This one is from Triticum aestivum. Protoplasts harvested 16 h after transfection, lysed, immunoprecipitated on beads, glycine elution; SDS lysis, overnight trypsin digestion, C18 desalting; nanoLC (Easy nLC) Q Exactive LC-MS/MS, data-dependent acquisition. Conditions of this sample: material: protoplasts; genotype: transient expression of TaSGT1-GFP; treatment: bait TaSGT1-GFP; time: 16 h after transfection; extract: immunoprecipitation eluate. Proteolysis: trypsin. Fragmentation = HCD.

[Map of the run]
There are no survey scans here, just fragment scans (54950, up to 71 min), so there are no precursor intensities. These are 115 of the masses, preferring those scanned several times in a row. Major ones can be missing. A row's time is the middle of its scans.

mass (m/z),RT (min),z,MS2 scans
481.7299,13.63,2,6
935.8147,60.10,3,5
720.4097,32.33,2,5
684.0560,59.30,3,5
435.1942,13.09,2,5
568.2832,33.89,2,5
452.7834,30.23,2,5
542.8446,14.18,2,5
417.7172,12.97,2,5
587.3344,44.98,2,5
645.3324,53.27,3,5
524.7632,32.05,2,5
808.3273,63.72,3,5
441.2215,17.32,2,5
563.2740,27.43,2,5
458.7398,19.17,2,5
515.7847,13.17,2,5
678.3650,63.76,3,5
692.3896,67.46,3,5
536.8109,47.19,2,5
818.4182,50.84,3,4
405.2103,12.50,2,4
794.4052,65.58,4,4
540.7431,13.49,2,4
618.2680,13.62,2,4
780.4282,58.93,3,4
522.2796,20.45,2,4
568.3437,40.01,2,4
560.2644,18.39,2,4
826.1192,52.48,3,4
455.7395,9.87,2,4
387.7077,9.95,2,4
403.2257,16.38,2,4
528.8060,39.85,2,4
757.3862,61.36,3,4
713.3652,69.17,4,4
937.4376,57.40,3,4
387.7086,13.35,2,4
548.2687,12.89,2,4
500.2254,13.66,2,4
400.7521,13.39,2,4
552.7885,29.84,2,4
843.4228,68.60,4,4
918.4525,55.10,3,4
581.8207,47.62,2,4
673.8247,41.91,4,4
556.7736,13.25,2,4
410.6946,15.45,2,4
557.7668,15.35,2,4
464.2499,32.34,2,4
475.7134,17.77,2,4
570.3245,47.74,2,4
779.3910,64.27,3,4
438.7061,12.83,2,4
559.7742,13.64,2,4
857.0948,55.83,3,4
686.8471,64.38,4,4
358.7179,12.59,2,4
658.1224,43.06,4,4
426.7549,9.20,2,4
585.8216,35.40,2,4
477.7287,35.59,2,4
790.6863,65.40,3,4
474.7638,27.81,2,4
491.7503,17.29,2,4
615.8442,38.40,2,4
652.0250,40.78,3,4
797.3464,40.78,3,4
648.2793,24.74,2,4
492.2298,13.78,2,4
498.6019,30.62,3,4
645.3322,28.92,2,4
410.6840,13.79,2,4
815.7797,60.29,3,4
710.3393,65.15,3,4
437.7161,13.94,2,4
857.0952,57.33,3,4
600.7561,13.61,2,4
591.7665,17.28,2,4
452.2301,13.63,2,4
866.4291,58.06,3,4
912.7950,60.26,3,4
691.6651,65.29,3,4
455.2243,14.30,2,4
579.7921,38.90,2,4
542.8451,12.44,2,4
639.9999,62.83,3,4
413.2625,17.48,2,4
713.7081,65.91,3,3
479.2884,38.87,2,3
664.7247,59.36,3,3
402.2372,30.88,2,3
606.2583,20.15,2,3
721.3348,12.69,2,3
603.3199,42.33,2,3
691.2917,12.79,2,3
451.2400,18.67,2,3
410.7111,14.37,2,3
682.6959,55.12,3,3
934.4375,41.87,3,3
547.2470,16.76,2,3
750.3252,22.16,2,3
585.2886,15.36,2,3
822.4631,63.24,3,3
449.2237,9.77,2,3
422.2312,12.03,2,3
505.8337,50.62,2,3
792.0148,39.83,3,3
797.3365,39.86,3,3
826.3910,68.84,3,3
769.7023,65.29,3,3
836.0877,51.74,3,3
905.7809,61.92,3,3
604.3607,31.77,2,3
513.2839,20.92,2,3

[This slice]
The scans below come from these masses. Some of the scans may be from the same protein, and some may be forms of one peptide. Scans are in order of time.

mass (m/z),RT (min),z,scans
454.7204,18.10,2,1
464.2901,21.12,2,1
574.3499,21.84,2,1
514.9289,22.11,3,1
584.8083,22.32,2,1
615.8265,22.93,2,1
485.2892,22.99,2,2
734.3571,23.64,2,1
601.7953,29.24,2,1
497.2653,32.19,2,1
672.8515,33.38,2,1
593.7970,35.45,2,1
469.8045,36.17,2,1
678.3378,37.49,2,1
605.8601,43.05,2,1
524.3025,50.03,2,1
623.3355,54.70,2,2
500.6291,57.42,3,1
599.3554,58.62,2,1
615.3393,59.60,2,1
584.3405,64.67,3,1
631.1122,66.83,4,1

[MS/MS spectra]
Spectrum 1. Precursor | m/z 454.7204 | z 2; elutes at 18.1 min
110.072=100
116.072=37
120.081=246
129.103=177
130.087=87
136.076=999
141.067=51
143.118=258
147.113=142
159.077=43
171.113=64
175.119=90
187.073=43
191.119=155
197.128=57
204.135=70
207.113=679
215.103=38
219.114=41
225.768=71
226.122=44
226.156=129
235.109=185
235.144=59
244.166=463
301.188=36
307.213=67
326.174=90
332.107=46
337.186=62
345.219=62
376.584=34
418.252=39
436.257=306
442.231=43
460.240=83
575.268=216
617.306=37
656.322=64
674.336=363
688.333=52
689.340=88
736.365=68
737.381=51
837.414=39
Annotation: 136.076 imm(Y); 207.113 a2; 244.166 y2; 674.336 y6; 575.268 y5; 235.109 b2; 129.103 y1-H2O; 147.113 y1; 226.156 y2-H2O; 130.087 y1-NH3; 460.240 y4; 656.322 y6-H2O; 345.219 y3; 332.107 DDT internal; 442.231 y4-H2O; 837.414 y7; 215.103 VD internal
Peptide candidates:
1. AYVDDTPK | 99%

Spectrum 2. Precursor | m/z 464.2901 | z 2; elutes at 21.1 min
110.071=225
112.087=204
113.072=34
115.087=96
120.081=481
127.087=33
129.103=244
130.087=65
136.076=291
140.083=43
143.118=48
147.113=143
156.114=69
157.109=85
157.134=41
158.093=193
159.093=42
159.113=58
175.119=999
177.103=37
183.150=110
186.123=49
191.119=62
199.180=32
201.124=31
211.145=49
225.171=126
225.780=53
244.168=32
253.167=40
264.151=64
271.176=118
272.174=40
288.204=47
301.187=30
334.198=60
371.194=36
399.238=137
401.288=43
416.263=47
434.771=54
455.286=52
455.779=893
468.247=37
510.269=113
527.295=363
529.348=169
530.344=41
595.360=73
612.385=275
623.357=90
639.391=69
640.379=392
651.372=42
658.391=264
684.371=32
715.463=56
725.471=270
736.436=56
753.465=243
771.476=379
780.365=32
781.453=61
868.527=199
Annotation: 175.119 y1; 455.779 precursor-NH3(2+); 640.379 b5; 771.476 y6; 527.295 b4; 612.385 a5; 725.471 a6; 658.391 y5; 753.465 b6; 112.087 imm(R-NH3); 158.093 y1-NH3; 529.348 y4; 399.238 b3; 271.176 y2-NH3; 510.269 b4-NH3; 623.357 b5-NH3; 157.109 y1-H2O; 264.151 b4(2+); 736.436 b6-NH3; 455.286 precursor-H2O(2+); 288.204 y2; 401.288 y3; 253.167 b2-NH3; 371.194 LEQ internal
Peptide candidates:
1. RLEQILR | 95%

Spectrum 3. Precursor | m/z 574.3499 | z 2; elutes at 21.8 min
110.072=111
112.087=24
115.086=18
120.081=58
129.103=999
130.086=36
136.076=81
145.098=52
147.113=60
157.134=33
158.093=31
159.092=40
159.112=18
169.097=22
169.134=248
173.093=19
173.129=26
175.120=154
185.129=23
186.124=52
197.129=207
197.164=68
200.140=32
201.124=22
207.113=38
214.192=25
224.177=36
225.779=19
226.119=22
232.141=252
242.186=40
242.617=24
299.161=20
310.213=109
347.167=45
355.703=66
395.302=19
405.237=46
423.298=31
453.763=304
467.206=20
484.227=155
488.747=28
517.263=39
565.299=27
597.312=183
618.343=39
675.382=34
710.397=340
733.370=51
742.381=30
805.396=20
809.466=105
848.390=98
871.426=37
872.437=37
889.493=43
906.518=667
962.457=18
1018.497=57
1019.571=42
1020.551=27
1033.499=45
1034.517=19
Annotation: 906.518 y8; 710.397 y6; 453.763 y8(2+); 232.141 y2; 169.134 PV-CO internal; 197.129 PV internal; 597.312 y5; 484.227 y4; 175.120 y1; 110.072 imm(H); 310.213 IPV internal; 809.466 y7; 355.703 y6(2+); 405.237 y7(2+); 347.167 y3; 889.493 y8-NH3; 242.186 b2; 224.177 b2-H2O; 675.382 PVLLHD internal; 423.298 IPVL internal; 158.093 y1-NH3; 214.192 a2; 112.087 imm(R-NH3); 299.161 y5(2+); 467.206 y4-NH3
Peptide candidates:
1. KIPVLLHDGR | 99%

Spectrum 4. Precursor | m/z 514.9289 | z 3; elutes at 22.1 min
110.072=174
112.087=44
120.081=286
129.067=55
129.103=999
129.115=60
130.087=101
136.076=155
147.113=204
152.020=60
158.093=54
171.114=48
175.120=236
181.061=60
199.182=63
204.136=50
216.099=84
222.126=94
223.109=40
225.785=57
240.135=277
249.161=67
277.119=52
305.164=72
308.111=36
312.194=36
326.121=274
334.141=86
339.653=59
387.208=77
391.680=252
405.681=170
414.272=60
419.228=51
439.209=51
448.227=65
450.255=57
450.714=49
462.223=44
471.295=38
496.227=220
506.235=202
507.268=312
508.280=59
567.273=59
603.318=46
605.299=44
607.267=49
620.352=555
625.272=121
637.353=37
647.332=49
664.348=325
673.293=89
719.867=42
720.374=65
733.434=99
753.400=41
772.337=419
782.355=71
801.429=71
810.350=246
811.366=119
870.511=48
Annotation: 620.352 y5; 664.348 y11(2+); 507.268 y4; 120.081 imm(F); 810.350 b7; 175.120 y1; 110.072 imm(H); 405.681 b7(2+); 733.434 y6; 673.293 b6; 216.099 b2; 305.164 y2-NH3; 782.355 a7; 720.374 y12-NH3(2+) M+1; 129.115 imm(R); 450.255 y3; 158.093 y1-NH3; 870.511 y7; 603.318 y5-NH3; 462.223 b8(2+); 112.087 imm(R-NH3); 719.867 y12-NH3(2+)
Peptide candidates:
1. SQGERDHILGQFR | 99%

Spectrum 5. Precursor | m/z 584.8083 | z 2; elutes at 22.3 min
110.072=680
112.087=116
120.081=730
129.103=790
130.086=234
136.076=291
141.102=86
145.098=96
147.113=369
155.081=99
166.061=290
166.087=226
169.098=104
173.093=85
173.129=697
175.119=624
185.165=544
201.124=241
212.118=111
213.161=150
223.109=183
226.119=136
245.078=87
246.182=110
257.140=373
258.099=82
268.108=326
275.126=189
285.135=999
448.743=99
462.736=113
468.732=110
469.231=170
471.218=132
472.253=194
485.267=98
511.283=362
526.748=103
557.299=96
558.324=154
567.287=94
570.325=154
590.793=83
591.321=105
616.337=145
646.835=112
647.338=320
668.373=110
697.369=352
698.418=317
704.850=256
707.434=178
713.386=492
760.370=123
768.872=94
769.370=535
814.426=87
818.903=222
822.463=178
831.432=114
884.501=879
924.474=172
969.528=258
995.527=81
Annotation: 173.129 a2; 175.119 y1; 697.369 y5; 136.076 imm(Y); 201.124 b2; 472.253 b4; 112.087 imm(R-NH3); 831.432 b7; 668.373 b6
Peptide candidates:
1. SLRDPVYYR | 95%
Further peaks fit a co-eluting peptide: SLFDARPHVK/2 at m/z 585.32, with 147.113 y1; 246.182 y2; 707.434 y6; 822.463 y7; 924.474 b8; 969.528 y8

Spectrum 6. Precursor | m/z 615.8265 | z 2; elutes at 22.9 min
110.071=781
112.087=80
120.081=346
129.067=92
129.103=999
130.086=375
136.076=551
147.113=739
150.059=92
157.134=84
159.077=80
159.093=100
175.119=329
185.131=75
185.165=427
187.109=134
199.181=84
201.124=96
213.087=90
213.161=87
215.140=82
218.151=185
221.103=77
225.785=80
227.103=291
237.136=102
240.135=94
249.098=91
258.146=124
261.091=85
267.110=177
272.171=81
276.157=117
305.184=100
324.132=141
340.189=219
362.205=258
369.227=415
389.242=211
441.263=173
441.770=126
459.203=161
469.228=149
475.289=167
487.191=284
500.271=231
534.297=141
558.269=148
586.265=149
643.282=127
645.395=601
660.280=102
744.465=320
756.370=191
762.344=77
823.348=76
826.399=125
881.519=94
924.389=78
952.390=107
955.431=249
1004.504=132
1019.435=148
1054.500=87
Annotation: 129.103 y1-H2O; 110.071 imm(H); 147.113 y1; 645.395 y7; 136.076 imm(Y); 130.086 y1-NH3; 744.465 y8; 487.191 b4; 362.205 y4; 756.370 b7; 218.151 y2; 267.110 EH internal; 441.263 y9(2+); 475.289 y5; 459.203 a4; 586.265 b5; 558.269 a5; 534.297 y11(2+); 324.132 GEH internal; 643.282 b6; 258.146 IGS internal; 237.136 HV internal; 305.184 y3; 201.124 y2-NH3; 240.135 IGS-H2O internal; 881.519 y9; 249.098 EH-H2O internal; 159.077 SA internal
Peptide candidates:
1. YGEHVGIIGSAK | 99%

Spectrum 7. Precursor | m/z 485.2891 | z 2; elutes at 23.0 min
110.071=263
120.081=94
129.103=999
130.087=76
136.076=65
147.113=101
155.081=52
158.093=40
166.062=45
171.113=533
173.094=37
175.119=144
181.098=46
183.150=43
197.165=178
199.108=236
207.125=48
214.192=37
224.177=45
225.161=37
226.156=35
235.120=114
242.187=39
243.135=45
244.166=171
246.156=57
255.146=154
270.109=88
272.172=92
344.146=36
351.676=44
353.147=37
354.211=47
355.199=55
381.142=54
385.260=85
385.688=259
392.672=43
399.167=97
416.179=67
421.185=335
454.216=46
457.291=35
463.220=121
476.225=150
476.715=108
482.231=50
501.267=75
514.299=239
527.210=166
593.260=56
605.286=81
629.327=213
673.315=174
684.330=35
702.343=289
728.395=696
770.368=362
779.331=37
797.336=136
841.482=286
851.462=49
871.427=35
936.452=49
Annotation: 728.395 y6; 841.482 y7; 514.299 y4; 629.327 y5; 255.146 y2-NH3; 175.119 y1; 272.172 y2; 385.260 y3; 224.177 b2-H2O; 158.093 y1-NH3; 242.187 b2; 214.192 a2; 225.161 b2-NH3; 344.146 VDE internal
Peptide candidates:
1. KIVDEIPR | 99%

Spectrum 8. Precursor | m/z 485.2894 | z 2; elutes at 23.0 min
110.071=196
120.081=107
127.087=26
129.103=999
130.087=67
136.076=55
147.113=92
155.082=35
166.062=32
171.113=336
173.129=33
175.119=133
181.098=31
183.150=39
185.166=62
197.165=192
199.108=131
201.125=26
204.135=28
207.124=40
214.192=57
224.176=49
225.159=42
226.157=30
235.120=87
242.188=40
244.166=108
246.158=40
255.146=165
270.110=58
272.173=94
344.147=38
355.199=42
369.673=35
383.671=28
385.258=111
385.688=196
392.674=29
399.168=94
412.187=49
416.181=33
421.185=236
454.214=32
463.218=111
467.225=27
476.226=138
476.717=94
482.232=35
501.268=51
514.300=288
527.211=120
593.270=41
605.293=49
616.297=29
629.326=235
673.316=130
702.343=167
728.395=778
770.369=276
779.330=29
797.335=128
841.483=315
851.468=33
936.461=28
Same precursor as scan 7 and at about the same time. The peaks in common include that scan's b2, y1, y2, y3, y4, y5, y6 and y7.
Annotation: 728.395 y6; 841.483 y7; 514.300 y4; 629.326 y5; 255.146 y2-NH3; 175.119 y1; 385.258 y3; 272.173 y2; 214.192 a2; 224.176 b2-H2O; 225.159 b2-NH3; 242.188 b2; 344.147 VDE internal
Peptide candidates:
1. KIVDEIPR | 99%

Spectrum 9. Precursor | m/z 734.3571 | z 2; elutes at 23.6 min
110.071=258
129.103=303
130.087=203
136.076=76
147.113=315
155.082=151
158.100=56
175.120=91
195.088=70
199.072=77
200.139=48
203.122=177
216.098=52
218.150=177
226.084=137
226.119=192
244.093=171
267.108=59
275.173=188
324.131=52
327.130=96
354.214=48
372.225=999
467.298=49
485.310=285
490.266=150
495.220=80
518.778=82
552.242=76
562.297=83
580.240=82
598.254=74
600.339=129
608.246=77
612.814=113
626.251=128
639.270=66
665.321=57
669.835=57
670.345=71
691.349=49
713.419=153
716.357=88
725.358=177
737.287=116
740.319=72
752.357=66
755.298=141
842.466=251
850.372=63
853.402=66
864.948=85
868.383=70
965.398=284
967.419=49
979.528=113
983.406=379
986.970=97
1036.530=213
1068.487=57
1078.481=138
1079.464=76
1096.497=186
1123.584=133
Annotation: 372.225 y4; 983.406 b9; 147.113 y1; 129.103 y1-H2O; 485.310 y5; 965.398 b9-H2O; 110.071 imm(H); 842.466 y8; 1036.530 y10; 130.087 y1-NH3; 226.119 PGA internal; 275.173 y3; 1096.497 b10; 725.358 precursor-H2O(2+); 218.150 y2; 244.093 b2; 713.419 y7; 155.082 PG internal; 490.266 y9(2+); 755.298 b7; 1078.481 b10-H2O; 226.084 b2-H2O; 1123.584 y11; 600.339 y6; 626.251 b6; 737.287 b7-H2O; 979.528 y9; 612.814 y12(2+); 327.130 b3-H2O; 562.297 y11(2+); 518.778 y10(2+); 495.220 HEID internal; 608.246 b6-H2O; 1079.464 b10-NH3; 195.088 GH internal; 868.383 b8; 850.372 b8-H2O; 267.108 HE internal; 669.835 y13(2+); 216.098 a2; 324.131 GHE internal; 200.139 y2-H2O; 354.214 y4-H2O
Peptide candidates:
1. ENTSGHEIDLPGAK | 99%

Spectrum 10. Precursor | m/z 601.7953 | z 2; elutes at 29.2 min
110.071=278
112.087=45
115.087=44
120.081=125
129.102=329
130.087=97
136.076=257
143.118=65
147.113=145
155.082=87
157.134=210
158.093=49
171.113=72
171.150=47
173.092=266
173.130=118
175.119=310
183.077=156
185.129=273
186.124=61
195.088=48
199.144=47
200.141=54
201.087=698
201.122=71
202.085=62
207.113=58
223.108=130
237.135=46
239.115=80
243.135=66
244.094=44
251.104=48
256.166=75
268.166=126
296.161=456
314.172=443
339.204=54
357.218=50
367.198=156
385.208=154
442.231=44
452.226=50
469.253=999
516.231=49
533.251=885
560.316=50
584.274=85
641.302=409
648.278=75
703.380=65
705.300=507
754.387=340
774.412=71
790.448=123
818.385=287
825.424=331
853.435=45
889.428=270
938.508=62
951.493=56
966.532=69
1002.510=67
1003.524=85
Annotation: 469.253 y4-CH4SO; 533.251 y4; 201.087 b2; 705.300 y6; 296.161 b3-H2O; 314.172 b3; 641.302 y6-CH4SO; 754.387 y7-CH4SO; 825.424 y8-CH4SO; 175.119 y1; 818.385 y7; 185.129 AL internal; 889.428 y8; 173.092 a2; 157.134 AL-CO internal; 367.198 b4-H2O; 183.077 b2-H2O; 385.208 b4; 648.278 y5; 256.166 ALA internal; 171.113 LG internal; 1002.510 y9; 143.118 LG-CO internal; 938.508 y9-CH4SO; 158.093 y1-NH3; 112.087 imm(R-NH3)
Peptide candidates:
1. EALALGDPNM(+15.99)R | 99%

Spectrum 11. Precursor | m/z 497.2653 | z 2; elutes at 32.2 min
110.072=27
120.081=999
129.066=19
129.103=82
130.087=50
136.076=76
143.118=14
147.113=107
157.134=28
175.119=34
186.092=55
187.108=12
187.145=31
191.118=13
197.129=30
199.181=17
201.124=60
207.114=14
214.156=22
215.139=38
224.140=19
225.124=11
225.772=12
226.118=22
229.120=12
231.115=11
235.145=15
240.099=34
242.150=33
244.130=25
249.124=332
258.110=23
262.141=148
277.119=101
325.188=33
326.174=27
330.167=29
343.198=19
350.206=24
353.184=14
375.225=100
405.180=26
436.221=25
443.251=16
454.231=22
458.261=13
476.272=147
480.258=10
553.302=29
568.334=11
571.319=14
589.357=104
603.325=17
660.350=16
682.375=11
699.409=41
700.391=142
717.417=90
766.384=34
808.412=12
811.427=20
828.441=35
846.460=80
Annotation: 120.081 imm(F); 249.124 a2; 476.272 y4; 700.391 y6-NH3; 147.113 y1; 589.357 y5; 277.119 b2; 717.417 y6; 129.103 y1-H2O; 846.460 y7; 201.124 SI internal; 130.087 y1-NH3; 699.409 y6-H2O; 828.441 y7-H2O; 240.099 EQ-H2O internal; 242.150 QL internal; 330.167 LES internal; 405.180 b3; 350.206 y6-H2O(2+); 258.110 EQ internal; 214.156 QL-CO internal; 443.251 LESI internal; 458.261 y4-H2O
Peptide candidates:
1. FEQLESIK | 99%

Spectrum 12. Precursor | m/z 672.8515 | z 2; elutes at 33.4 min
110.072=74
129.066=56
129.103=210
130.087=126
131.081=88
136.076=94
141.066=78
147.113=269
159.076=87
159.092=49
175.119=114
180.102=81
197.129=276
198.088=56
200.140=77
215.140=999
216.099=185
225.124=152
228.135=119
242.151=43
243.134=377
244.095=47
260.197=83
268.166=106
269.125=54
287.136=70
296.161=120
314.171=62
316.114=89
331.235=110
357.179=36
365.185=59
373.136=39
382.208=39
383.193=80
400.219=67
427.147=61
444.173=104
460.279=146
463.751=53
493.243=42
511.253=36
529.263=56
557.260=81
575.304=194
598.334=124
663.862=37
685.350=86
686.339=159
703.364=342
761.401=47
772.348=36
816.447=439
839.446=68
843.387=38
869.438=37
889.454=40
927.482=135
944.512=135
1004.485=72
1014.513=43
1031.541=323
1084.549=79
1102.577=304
Annotation: 215.140 a2; 816.447 y7; 243.134 b2; 703.364 y6; 1031.541 y9; 1102.577 y10; 147.113 y1; 129.103 y1-H2O; 575.304 y5; 216.099 SQ internal; 686.339 y6-NH3; 225.124 b2-H2O; 460.279 y4; 927.482 y8-NH3; 944.512 y8; 130.087 y1-NH3; 296.161 b3-H2O; 331.235 y3; 444.173 QDEA internal; 316.114 DEA internal; 131.081 AS-CO internal; 159.076 AS internal; 685.350 y6-H2O; 260.197 y2; 383.193 b4-H2O; 141.066 AS-H2O internal; 287.136 ASQ internal; 400.219 LASQ internal; 314.171 b3; 198.088 SQ-H2O internal; 529.263 b5; 269.125 ASQ-H2O internal; 463.751 y8-H2O(2+); 244.095 QD internal; 242.151 QI internal; 1014.513 y9-NH3; 373.136 QDE internal; 511.253 b5-H2O; 357.179 IQD internal
Peptide candidates:
1. ELASQIQDEAIK | 99%

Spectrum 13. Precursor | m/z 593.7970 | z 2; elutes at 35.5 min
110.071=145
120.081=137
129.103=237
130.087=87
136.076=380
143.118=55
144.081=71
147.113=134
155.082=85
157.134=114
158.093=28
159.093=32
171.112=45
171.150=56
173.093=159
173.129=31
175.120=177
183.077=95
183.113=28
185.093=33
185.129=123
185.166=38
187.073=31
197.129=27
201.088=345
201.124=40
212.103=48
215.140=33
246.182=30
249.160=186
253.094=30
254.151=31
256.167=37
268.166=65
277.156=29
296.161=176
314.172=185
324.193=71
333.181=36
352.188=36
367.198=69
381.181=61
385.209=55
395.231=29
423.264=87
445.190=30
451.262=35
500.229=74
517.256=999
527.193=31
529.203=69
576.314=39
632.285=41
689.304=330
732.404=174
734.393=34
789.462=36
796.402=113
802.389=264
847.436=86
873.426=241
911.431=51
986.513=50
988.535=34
Compared with scan 10, this peptide measures about 16.00 Da lighter. Shared peaks include that scan's b2, b3, b4 and y1. Moved by the same mass: that scan's y4 to 517.256, y5 to 632.285, y6 to 689.304, y7 to 802.389, y8 to 873.426.
Annotation: 517.256 y4; 201.088 b2; 689.304 y6; 802.389 y7; 873.426 y8; 314.172 b3; 175.120 y1; 296.161 b3-H2O; 173.093 a2; 185.129 AL internal; 157.134 AL-CO internal; 183.077 b2-H2O; 500.229 y4-NH3; 367.198 b4-H2O; 143.118 LG-CO internal; 385.209 b4; 986.513 y9; 212.103 PN internal; 171.112 LG internal; 632.285 y5; 256.167 ALA internal; 158.093 y1-NH3
Peptide candidates:
1. EALALGDPNMR | 99%

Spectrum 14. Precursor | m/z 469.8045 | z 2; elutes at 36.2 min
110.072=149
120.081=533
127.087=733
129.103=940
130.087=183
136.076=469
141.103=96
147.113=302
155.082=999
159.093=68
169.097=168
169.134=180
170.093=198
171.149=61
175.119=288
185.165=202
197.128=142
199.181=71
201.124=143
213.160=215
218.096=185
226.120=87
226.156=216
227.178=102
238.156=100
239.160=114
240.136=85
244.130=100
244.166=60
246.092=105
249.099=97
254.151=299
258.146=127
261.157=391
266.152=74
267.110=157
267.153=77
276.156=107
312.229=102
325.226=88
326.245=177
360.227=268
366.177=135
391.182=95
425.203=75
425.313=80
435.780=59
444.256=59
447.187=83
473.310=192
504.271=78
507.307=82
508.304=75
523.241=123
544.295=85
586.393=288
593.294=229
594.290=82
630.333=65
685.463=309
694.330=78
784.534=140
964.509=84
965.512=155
Annotation: 155.082 b2; 129.103 y1-H2O; 127.087 a2; 261.157 y2; 685.463 y6; 147.113 y1; 254.151 b3; 586.393 y5; 360.227 y3; 226.156 a3; 473.310 y4; 130.087 y1-NH3; 326.245 VLL internal; 784.534 y7; 312.229 VVL internal; 244.130 y2-NH3; 425.313 VVLL internal
Peptide candidates:
1. GPVVLLVNK | 99%

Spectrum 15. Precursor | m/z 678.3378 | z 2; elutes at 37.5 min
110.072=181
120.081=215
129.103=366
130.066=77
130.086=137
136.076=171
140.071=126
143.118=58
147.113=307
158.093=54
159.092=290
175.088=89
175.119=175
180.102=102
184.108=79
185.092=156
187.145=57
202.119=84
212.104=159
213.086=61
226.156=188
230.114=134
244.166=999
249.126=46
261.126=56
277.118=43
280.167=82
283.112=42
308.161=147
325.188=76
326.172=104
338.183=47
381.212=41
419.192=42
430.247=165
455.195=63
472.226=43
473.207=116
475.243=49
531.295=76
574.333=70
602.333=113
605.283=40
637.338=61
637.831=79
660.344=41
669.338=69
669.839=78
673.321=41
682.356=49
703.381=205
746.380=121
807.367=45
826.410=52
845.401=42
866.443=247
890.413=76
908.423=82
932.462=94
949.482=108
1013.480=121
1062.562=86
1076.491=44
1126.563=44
Annotation: 244.166 y2; 129.103 y1-H2O; 147.113 y1; 159.092 imm(W); 866.443 y7; 703.381 y6; 226.156 y2-H2O; 136.076 imm(Y); 430.247 y3; 212.104 b2-H2O; 130.086 y1-NH3; 230.114 b2; 1013.480 y8; 473.207 b4-NH3; 602.333 y5; 949.482 y8-CH4SO; 326.172 b3-NH3; 1062.562 y9-CH4SO; 202.119 a2; 908.423 b8-H2O; 669.839 precursor-H2O(2+) M+1; 325.188 b3-H2O; 531.295 y4; 669.338 precursor-H2O(2+); 213.086 b2-NH3; 261.126 LM(+15.99) internal; 807.367 b7-H2O; 1126.563 y9; 472.226 b4-H2O
Peptide candidates:
1. QTLM(+15.99)YTATWPK | 99%

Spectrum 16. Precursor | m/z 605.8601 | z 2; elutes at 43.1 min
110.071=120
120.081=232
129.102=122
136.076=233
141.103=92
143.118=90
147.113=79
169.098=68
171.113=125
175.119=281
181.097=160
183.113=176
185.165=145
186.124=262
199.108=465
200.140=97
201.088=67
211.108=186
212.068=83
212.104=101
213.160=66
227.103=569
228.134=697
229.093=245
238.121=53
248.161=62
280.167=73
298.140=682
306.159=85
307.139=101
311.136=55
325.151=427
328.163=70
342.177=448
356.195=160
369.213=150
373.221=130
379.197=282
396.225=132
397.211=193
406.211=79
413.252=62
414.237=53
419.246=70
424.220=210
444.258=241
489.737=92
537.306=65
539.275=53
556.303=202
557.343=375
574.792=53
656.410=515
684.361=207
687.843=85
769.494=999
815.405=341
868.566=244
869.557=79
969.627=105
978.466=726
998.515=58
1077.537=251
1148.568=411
Annotation: 769.494 y7; 656.410 y6; 325.151 b4-H2O; 557.343 y5; 175.119 y1; 868.566 y8; 444.258 y4; 424.220 b5-H2O; 356.195 y3-NH3; 373.221 y3; 537.306 b6-H2O
Peptide candidates:
1. SGPTVLVLAPTR | 99%

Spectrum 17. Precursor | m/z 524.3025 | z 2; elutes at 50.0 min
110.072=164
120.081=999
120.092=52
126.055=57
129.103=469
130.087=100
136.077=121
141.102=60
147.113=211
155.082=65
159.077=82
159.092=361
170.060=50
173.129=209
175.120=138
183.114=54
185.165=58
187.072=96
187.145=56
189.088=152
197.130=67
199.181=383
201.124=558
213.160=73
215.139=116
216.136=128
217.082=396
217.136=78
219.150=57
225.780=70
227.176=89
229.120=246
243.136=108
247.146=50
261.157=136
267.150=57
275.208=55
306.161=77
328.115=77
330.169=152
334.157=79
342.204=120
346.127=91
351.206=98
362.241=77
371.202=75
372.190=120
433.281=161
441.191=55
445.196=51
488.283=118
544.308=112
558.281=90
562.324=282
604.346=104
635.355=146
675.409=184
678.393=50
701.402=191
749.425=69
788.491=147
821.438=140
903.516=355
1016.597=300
Annotation: 120.081 imm(F); 129.103 y1-H2O; 199.181 a2; 159.092 imm(W); 147.113 y1; 635.355 y5; 821.438 y6; 261.157 y2; 372.190 y3-NH3; 488.283 y4; 130.087 y1-NH3; 227.176 b2
Peptide candidates:
1. LLWFVQNK | 98%

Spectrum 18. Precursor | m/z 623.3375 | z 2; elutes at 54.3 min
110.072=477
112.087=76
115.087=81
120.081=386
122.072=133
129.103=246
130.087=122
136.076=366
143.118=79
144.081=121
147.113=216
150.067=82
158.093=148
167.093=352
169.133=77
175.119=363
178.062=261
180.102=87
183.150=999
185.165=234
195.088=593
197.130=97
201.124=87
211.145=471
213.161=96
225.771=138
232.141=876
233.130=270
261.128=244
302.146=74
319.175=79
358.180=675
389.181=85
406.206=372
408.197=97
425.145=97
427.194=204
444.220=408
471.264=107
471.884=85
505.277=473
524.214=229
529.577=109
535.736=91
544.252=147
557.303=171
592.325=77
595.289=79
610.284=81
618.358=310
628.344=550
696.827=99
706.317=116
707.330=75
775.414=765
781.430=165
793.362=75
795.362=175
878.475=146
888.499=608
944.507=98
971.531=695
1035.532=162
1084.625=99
Annotation: 183.150 a2; 232.141 y2; 775.414 y7; 971.531 y9-CH4SO; 358.180 b3; 888.499 y8; 628.344 y6; 211.145 b2; 444.220 y4; 120.081 imm(F); 175.119 y1; 261.128 IM(+15.99) internal; 427.194 y4-NH3; 557.303 y5; 1035.532 y9; 158.093 y1-NH3; 471.264 b4; 1084.625 y10-CH4SO; 408.197 M(+15.99)LF internal; 112.087 imm(R-NH3)
Peptide candidates:
1. PIM(+15.99)LFAIPDGR | 99%

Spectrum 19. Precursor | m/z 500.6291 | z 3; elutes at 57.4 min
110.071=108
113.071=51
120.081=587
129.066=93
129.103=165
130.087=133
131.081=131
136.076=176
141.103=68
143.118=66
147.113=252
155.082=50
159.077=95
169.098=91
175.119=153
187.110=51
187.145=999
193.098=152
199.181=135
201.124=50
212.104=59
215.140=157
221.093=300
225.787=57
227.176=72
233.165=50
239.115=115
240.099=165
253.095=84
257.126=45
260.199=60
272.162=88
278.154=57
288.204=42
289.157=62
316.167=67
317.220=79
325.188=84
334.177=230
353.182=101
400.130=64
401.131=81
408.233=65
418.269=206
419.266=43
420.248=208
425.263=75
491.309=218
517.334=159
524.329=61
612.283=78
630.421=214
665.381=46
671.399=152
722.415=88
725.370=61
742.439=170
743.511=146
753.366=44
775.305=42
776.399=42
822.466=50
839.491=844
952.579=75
Annotation: 187.145 a2; 839.491 y7; 120.081 imm(F); 221.093 GY internal; 334.177 LGY internal; 420.248 y7(2+); 136.076 imm(Y); 742.439 y6; 215.140 b2; 175.119 y1; 671.399 y5; 193.098 GY-CO internal; 199.181 LI-CO internal; 110.071 imm(H); 169.098 PA internal; 272.162 b3; 425.263 y3; 952.579 y8; 227.176 LI internal; 141.103 PA-CO internal; 316.167 PAF internal; 408.233 y3-NH3; 524.329 y4; 822.466 y7-NH3; 665.381 PAFVHL internal; 288.204 y2
Peptide candidates:
1. TLGYLIPAFVHLR | 99%

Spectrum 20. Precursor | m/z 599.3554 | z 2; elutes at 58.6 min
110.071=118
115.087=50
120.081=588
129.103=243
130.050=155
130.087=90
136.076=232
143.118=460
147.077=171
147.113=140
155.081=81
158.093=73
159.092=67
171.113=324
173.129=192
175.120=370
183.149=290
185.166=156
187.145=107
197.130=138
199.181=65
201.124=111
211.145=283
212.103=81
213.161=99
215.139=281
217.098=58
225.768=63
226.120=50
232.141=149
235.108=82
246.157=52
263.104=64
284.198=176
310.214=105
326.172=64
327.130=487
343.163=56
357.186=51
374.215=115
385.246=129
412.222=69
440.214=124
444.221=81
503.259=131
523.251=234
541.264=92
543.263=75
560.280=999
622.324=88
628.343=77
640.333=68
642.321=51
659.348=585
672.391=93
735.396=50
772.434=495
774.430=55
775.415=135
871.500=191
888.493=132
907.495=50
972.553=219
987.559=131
Annotation: 120.081 imm(F); 175.120 y1; 183.149 a2; 211.145 b2; 232.141 y2; 775.415 y7; 888.493 y8; 987.559 y9; 310.214 b3; 444.221 y4; 628.343 y6; 158.093 y1-NH3; 326.172 IPD internal
Peptide candidates:
1. PIVLFAIPDGR | 99%

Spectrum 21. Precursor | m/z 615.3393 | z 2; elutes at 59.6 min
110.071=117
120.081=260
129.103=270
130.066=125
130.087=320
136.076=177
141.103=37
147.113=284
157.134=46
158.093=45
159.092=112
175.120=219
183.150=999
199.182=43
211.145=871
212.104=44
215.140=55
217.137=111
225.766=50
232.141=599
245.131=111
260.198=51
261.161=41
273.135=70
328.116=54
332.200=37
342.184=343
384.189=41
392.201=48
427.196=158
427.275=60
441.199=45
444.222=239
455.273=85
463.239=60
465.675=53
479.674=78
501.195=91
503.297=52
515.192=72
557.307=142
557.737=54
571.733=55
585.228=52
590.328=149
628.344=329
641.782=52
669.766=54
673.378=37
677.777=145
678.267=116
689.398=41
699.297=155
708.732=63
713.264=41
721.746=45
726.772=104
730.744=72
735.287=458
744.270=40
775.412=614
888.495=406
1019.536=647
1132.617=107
Relative to scan 18, this peptide measures about 16.00 Da lighter. The peaks in common include that scan's b2, y1, y2, y4, y5, y6, y7 and y8. Shifted by that mass: scan 18's b3 to 342.184, b4 to 455.273, y9 to 1019.536.
Annotation: 183.150 a2; 211.145 b2; 1019.536 y9; 775.412 y7; 232.141 y2; 888.495 y8; 342.184 b3; 628.344 y6; 120.081 imm(F); 444.222 y4; 175.120 y1; 427.196 y4-NH3; 557.307 y5; 217.137 IM-CO internal; 245.131 IM internal; 1132.617 y10; 455.273 b4; 427.275 a4; 463.239 MLFA internal; 392.201 MLF internal; 158.093 y1-NH3; 261.161 LF internal; 673.378 b6; 332.200 LFA internal
Peptide candidates:
1. PIMLFAIPDGR | 99%

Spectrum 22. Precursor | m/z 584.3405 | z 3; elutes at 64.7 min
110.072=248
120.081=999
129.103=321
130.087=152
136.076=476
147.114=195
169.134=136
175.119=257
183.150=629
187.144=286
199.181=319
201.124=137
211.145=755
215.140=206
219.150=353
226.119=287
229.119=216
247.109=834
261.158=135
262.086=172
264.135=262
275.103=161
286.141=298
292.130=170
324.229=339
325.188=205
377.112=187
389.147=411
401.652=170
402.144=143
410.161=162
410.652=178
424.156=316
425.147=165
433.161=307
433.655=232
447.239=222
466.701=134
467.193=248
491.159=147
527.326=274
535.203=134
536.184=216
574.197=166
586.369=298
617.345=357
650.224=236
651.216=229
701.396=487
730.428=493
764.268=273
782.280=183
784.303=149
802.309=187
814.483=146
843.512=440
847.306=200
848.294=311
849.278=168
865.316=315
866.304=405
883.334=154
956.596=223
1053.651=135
Annotation: 701.396 y6; 324.229 b3; 199.181 a2; 586.369 y5; 175.119 y1; 814.483 y7
Peptide candidates:
1. LLPQVLDSALDAQVLR | 90%
Further peaks fit a co-eluting peptide: IPLILGIWGGK/2 at m/z 583.87, with 147.114 y1; 211.145 b2; 261.158 y3; 447.239 y4; 617.345 y6; 730.428 y7; 843.512 y8; 956.596 y9; 1053.651 y10

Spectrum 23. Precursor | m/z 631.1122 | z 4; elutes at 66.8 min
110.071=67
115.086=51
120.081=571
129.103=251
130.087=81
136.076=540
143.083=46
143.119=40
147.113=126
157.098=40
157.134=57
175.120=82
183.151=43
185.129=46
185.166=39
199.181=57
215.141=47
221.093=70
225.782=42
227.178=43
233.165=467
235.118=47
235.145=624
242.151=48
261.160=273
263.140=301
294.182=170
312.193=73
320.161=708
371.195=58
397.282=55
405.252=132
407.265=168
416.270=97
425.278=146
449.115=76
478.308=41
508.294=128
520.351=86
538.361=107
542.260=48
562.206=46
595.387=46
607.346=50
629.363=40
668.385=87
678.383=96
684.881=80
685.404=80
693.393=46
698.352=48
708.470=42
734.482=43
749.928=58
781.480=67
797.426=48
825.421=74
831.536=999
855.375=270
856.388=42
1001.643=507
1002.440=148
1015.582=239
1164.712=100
Annotation: 261.160 y7(3+); 1015.582 y9; 508.294 y9(2+); 668.385 y6; 175.120 y1; 684.881 y12-NH3(2+); 781.480 y7; 110.071 imm(H); 749.928 y13(2+); 115.086 a2; 797.426 b9; 698.352 b8; 542.260 b6; 143.083 b2; 693.393 y12(2+); 629.363 y11(2+)
Peptide candidates:
1. AAGDNIVGVILLQELPHLSHLGVR | 90%

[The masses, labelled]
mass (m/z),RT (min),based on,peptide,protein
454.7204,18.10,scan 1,AYVDDTPK,a variant or close relative of glutamate--tRNA ligase (A0A3B6A1P7)
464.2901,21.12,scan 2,RLEQILR,RNA helicase (A0A9R1FFW1)
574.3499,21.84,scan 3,KIPVLLHDGR,gstu1C
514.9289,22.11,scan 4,SQGERDHILGQFR,RNA helicase (A0A9R1FFW1)
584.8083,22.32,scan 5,SLRDPVYYR,glutamate--tRNA ligase (A0A3B6A1P7)
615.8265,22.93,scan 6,YGEHVGIIGSAK,CBM20 domain-containing protein (A0A3B6RB99)
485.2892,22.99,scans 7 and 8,KIVDEIPR,RNA helicase (A0A9R1FFW1)
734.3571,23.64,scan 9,ENTSGHEIDLPGAK,glutamate--tRNA ligase (A0A3B6A1P7)
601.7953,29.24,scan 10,EALALGDPNM(+15.99)R,glutamate--tRNA ligase (A0A3B6A1P7)
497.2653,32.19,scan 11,FEQLESIK,CBM20 domain-containing protein (A0A3B6RB99)
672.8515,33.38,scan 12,ELASQIQDEAIK,RNA helicase (A0A9R1FFW1)
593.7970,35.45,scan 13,EALALGDPNMR,glutamate--tRNA ligase (A0A3B6A1P7)
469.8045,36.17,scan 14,GPVVLLVNK,CBM20 domain-containing protein (A0A3B6RB99)
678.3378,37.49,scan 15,QTLM(+15.99)YTATWPK,RNA helicase (A0A9R1FFW1)
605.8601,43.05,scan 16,SGPTVLVLAPTR,RNA helicase (A0A9R1FFW1)
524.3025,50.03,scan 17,LLWFVQNK,glutamate--tRNA ligase (A0A3B6A1P7)
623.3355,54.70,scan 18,PIM(+15.99)LFAIPDGR,a variant or close relative of glutamate--tRNA ligase (A0A3B6A1P7)
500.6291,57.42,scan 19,TLGYLIPAFVHLR,RNA helicase (A0A9R1FFW1)
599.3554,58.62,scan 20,PIVLFAIPDGR,glutamate--tRNA ligase (A0A3B6A1P7)
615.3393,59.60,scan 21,PIMLFAIPDGR,a variant or close relative of glutamate--tRNA ligase (A0A3B6A1P7)
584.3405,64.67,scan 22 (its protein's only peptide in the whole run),LLPQVLDSALDAQVLR,DNA helicase (A0A9R1HMU6) (rests on one peptide)
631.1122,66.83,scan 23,AAGDNIVGVILLQELPHLSHLGVR,CBM20 domain-containing protein (A0A3B6RB99)

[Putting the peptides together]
- Scans 1, 5, 9, 10, 13, 17, 18, 20 and 21: 7 peptides of glutamate--tRNA ligase (LOC123182885, A0A3B6A1P7) or of its close relatives.
- Scans 2, 4, 7, 8, 12, 15, 16 and 19: 7 peptides of RNA helicase (LOC123068848, A0A9R1FFW1). These scans cover residues 604-616, 624-647, 722-729, 732-742, 787-793 and 832-844 of its 1347 residues.
- Scans 6, 11, 14 and 23: 4 peptides of CBM20 domain-containing protein (A0A3B6RB99). These scans cover residues 90-101, 441-448, 720-728 and 737-760 of its 1180 residues.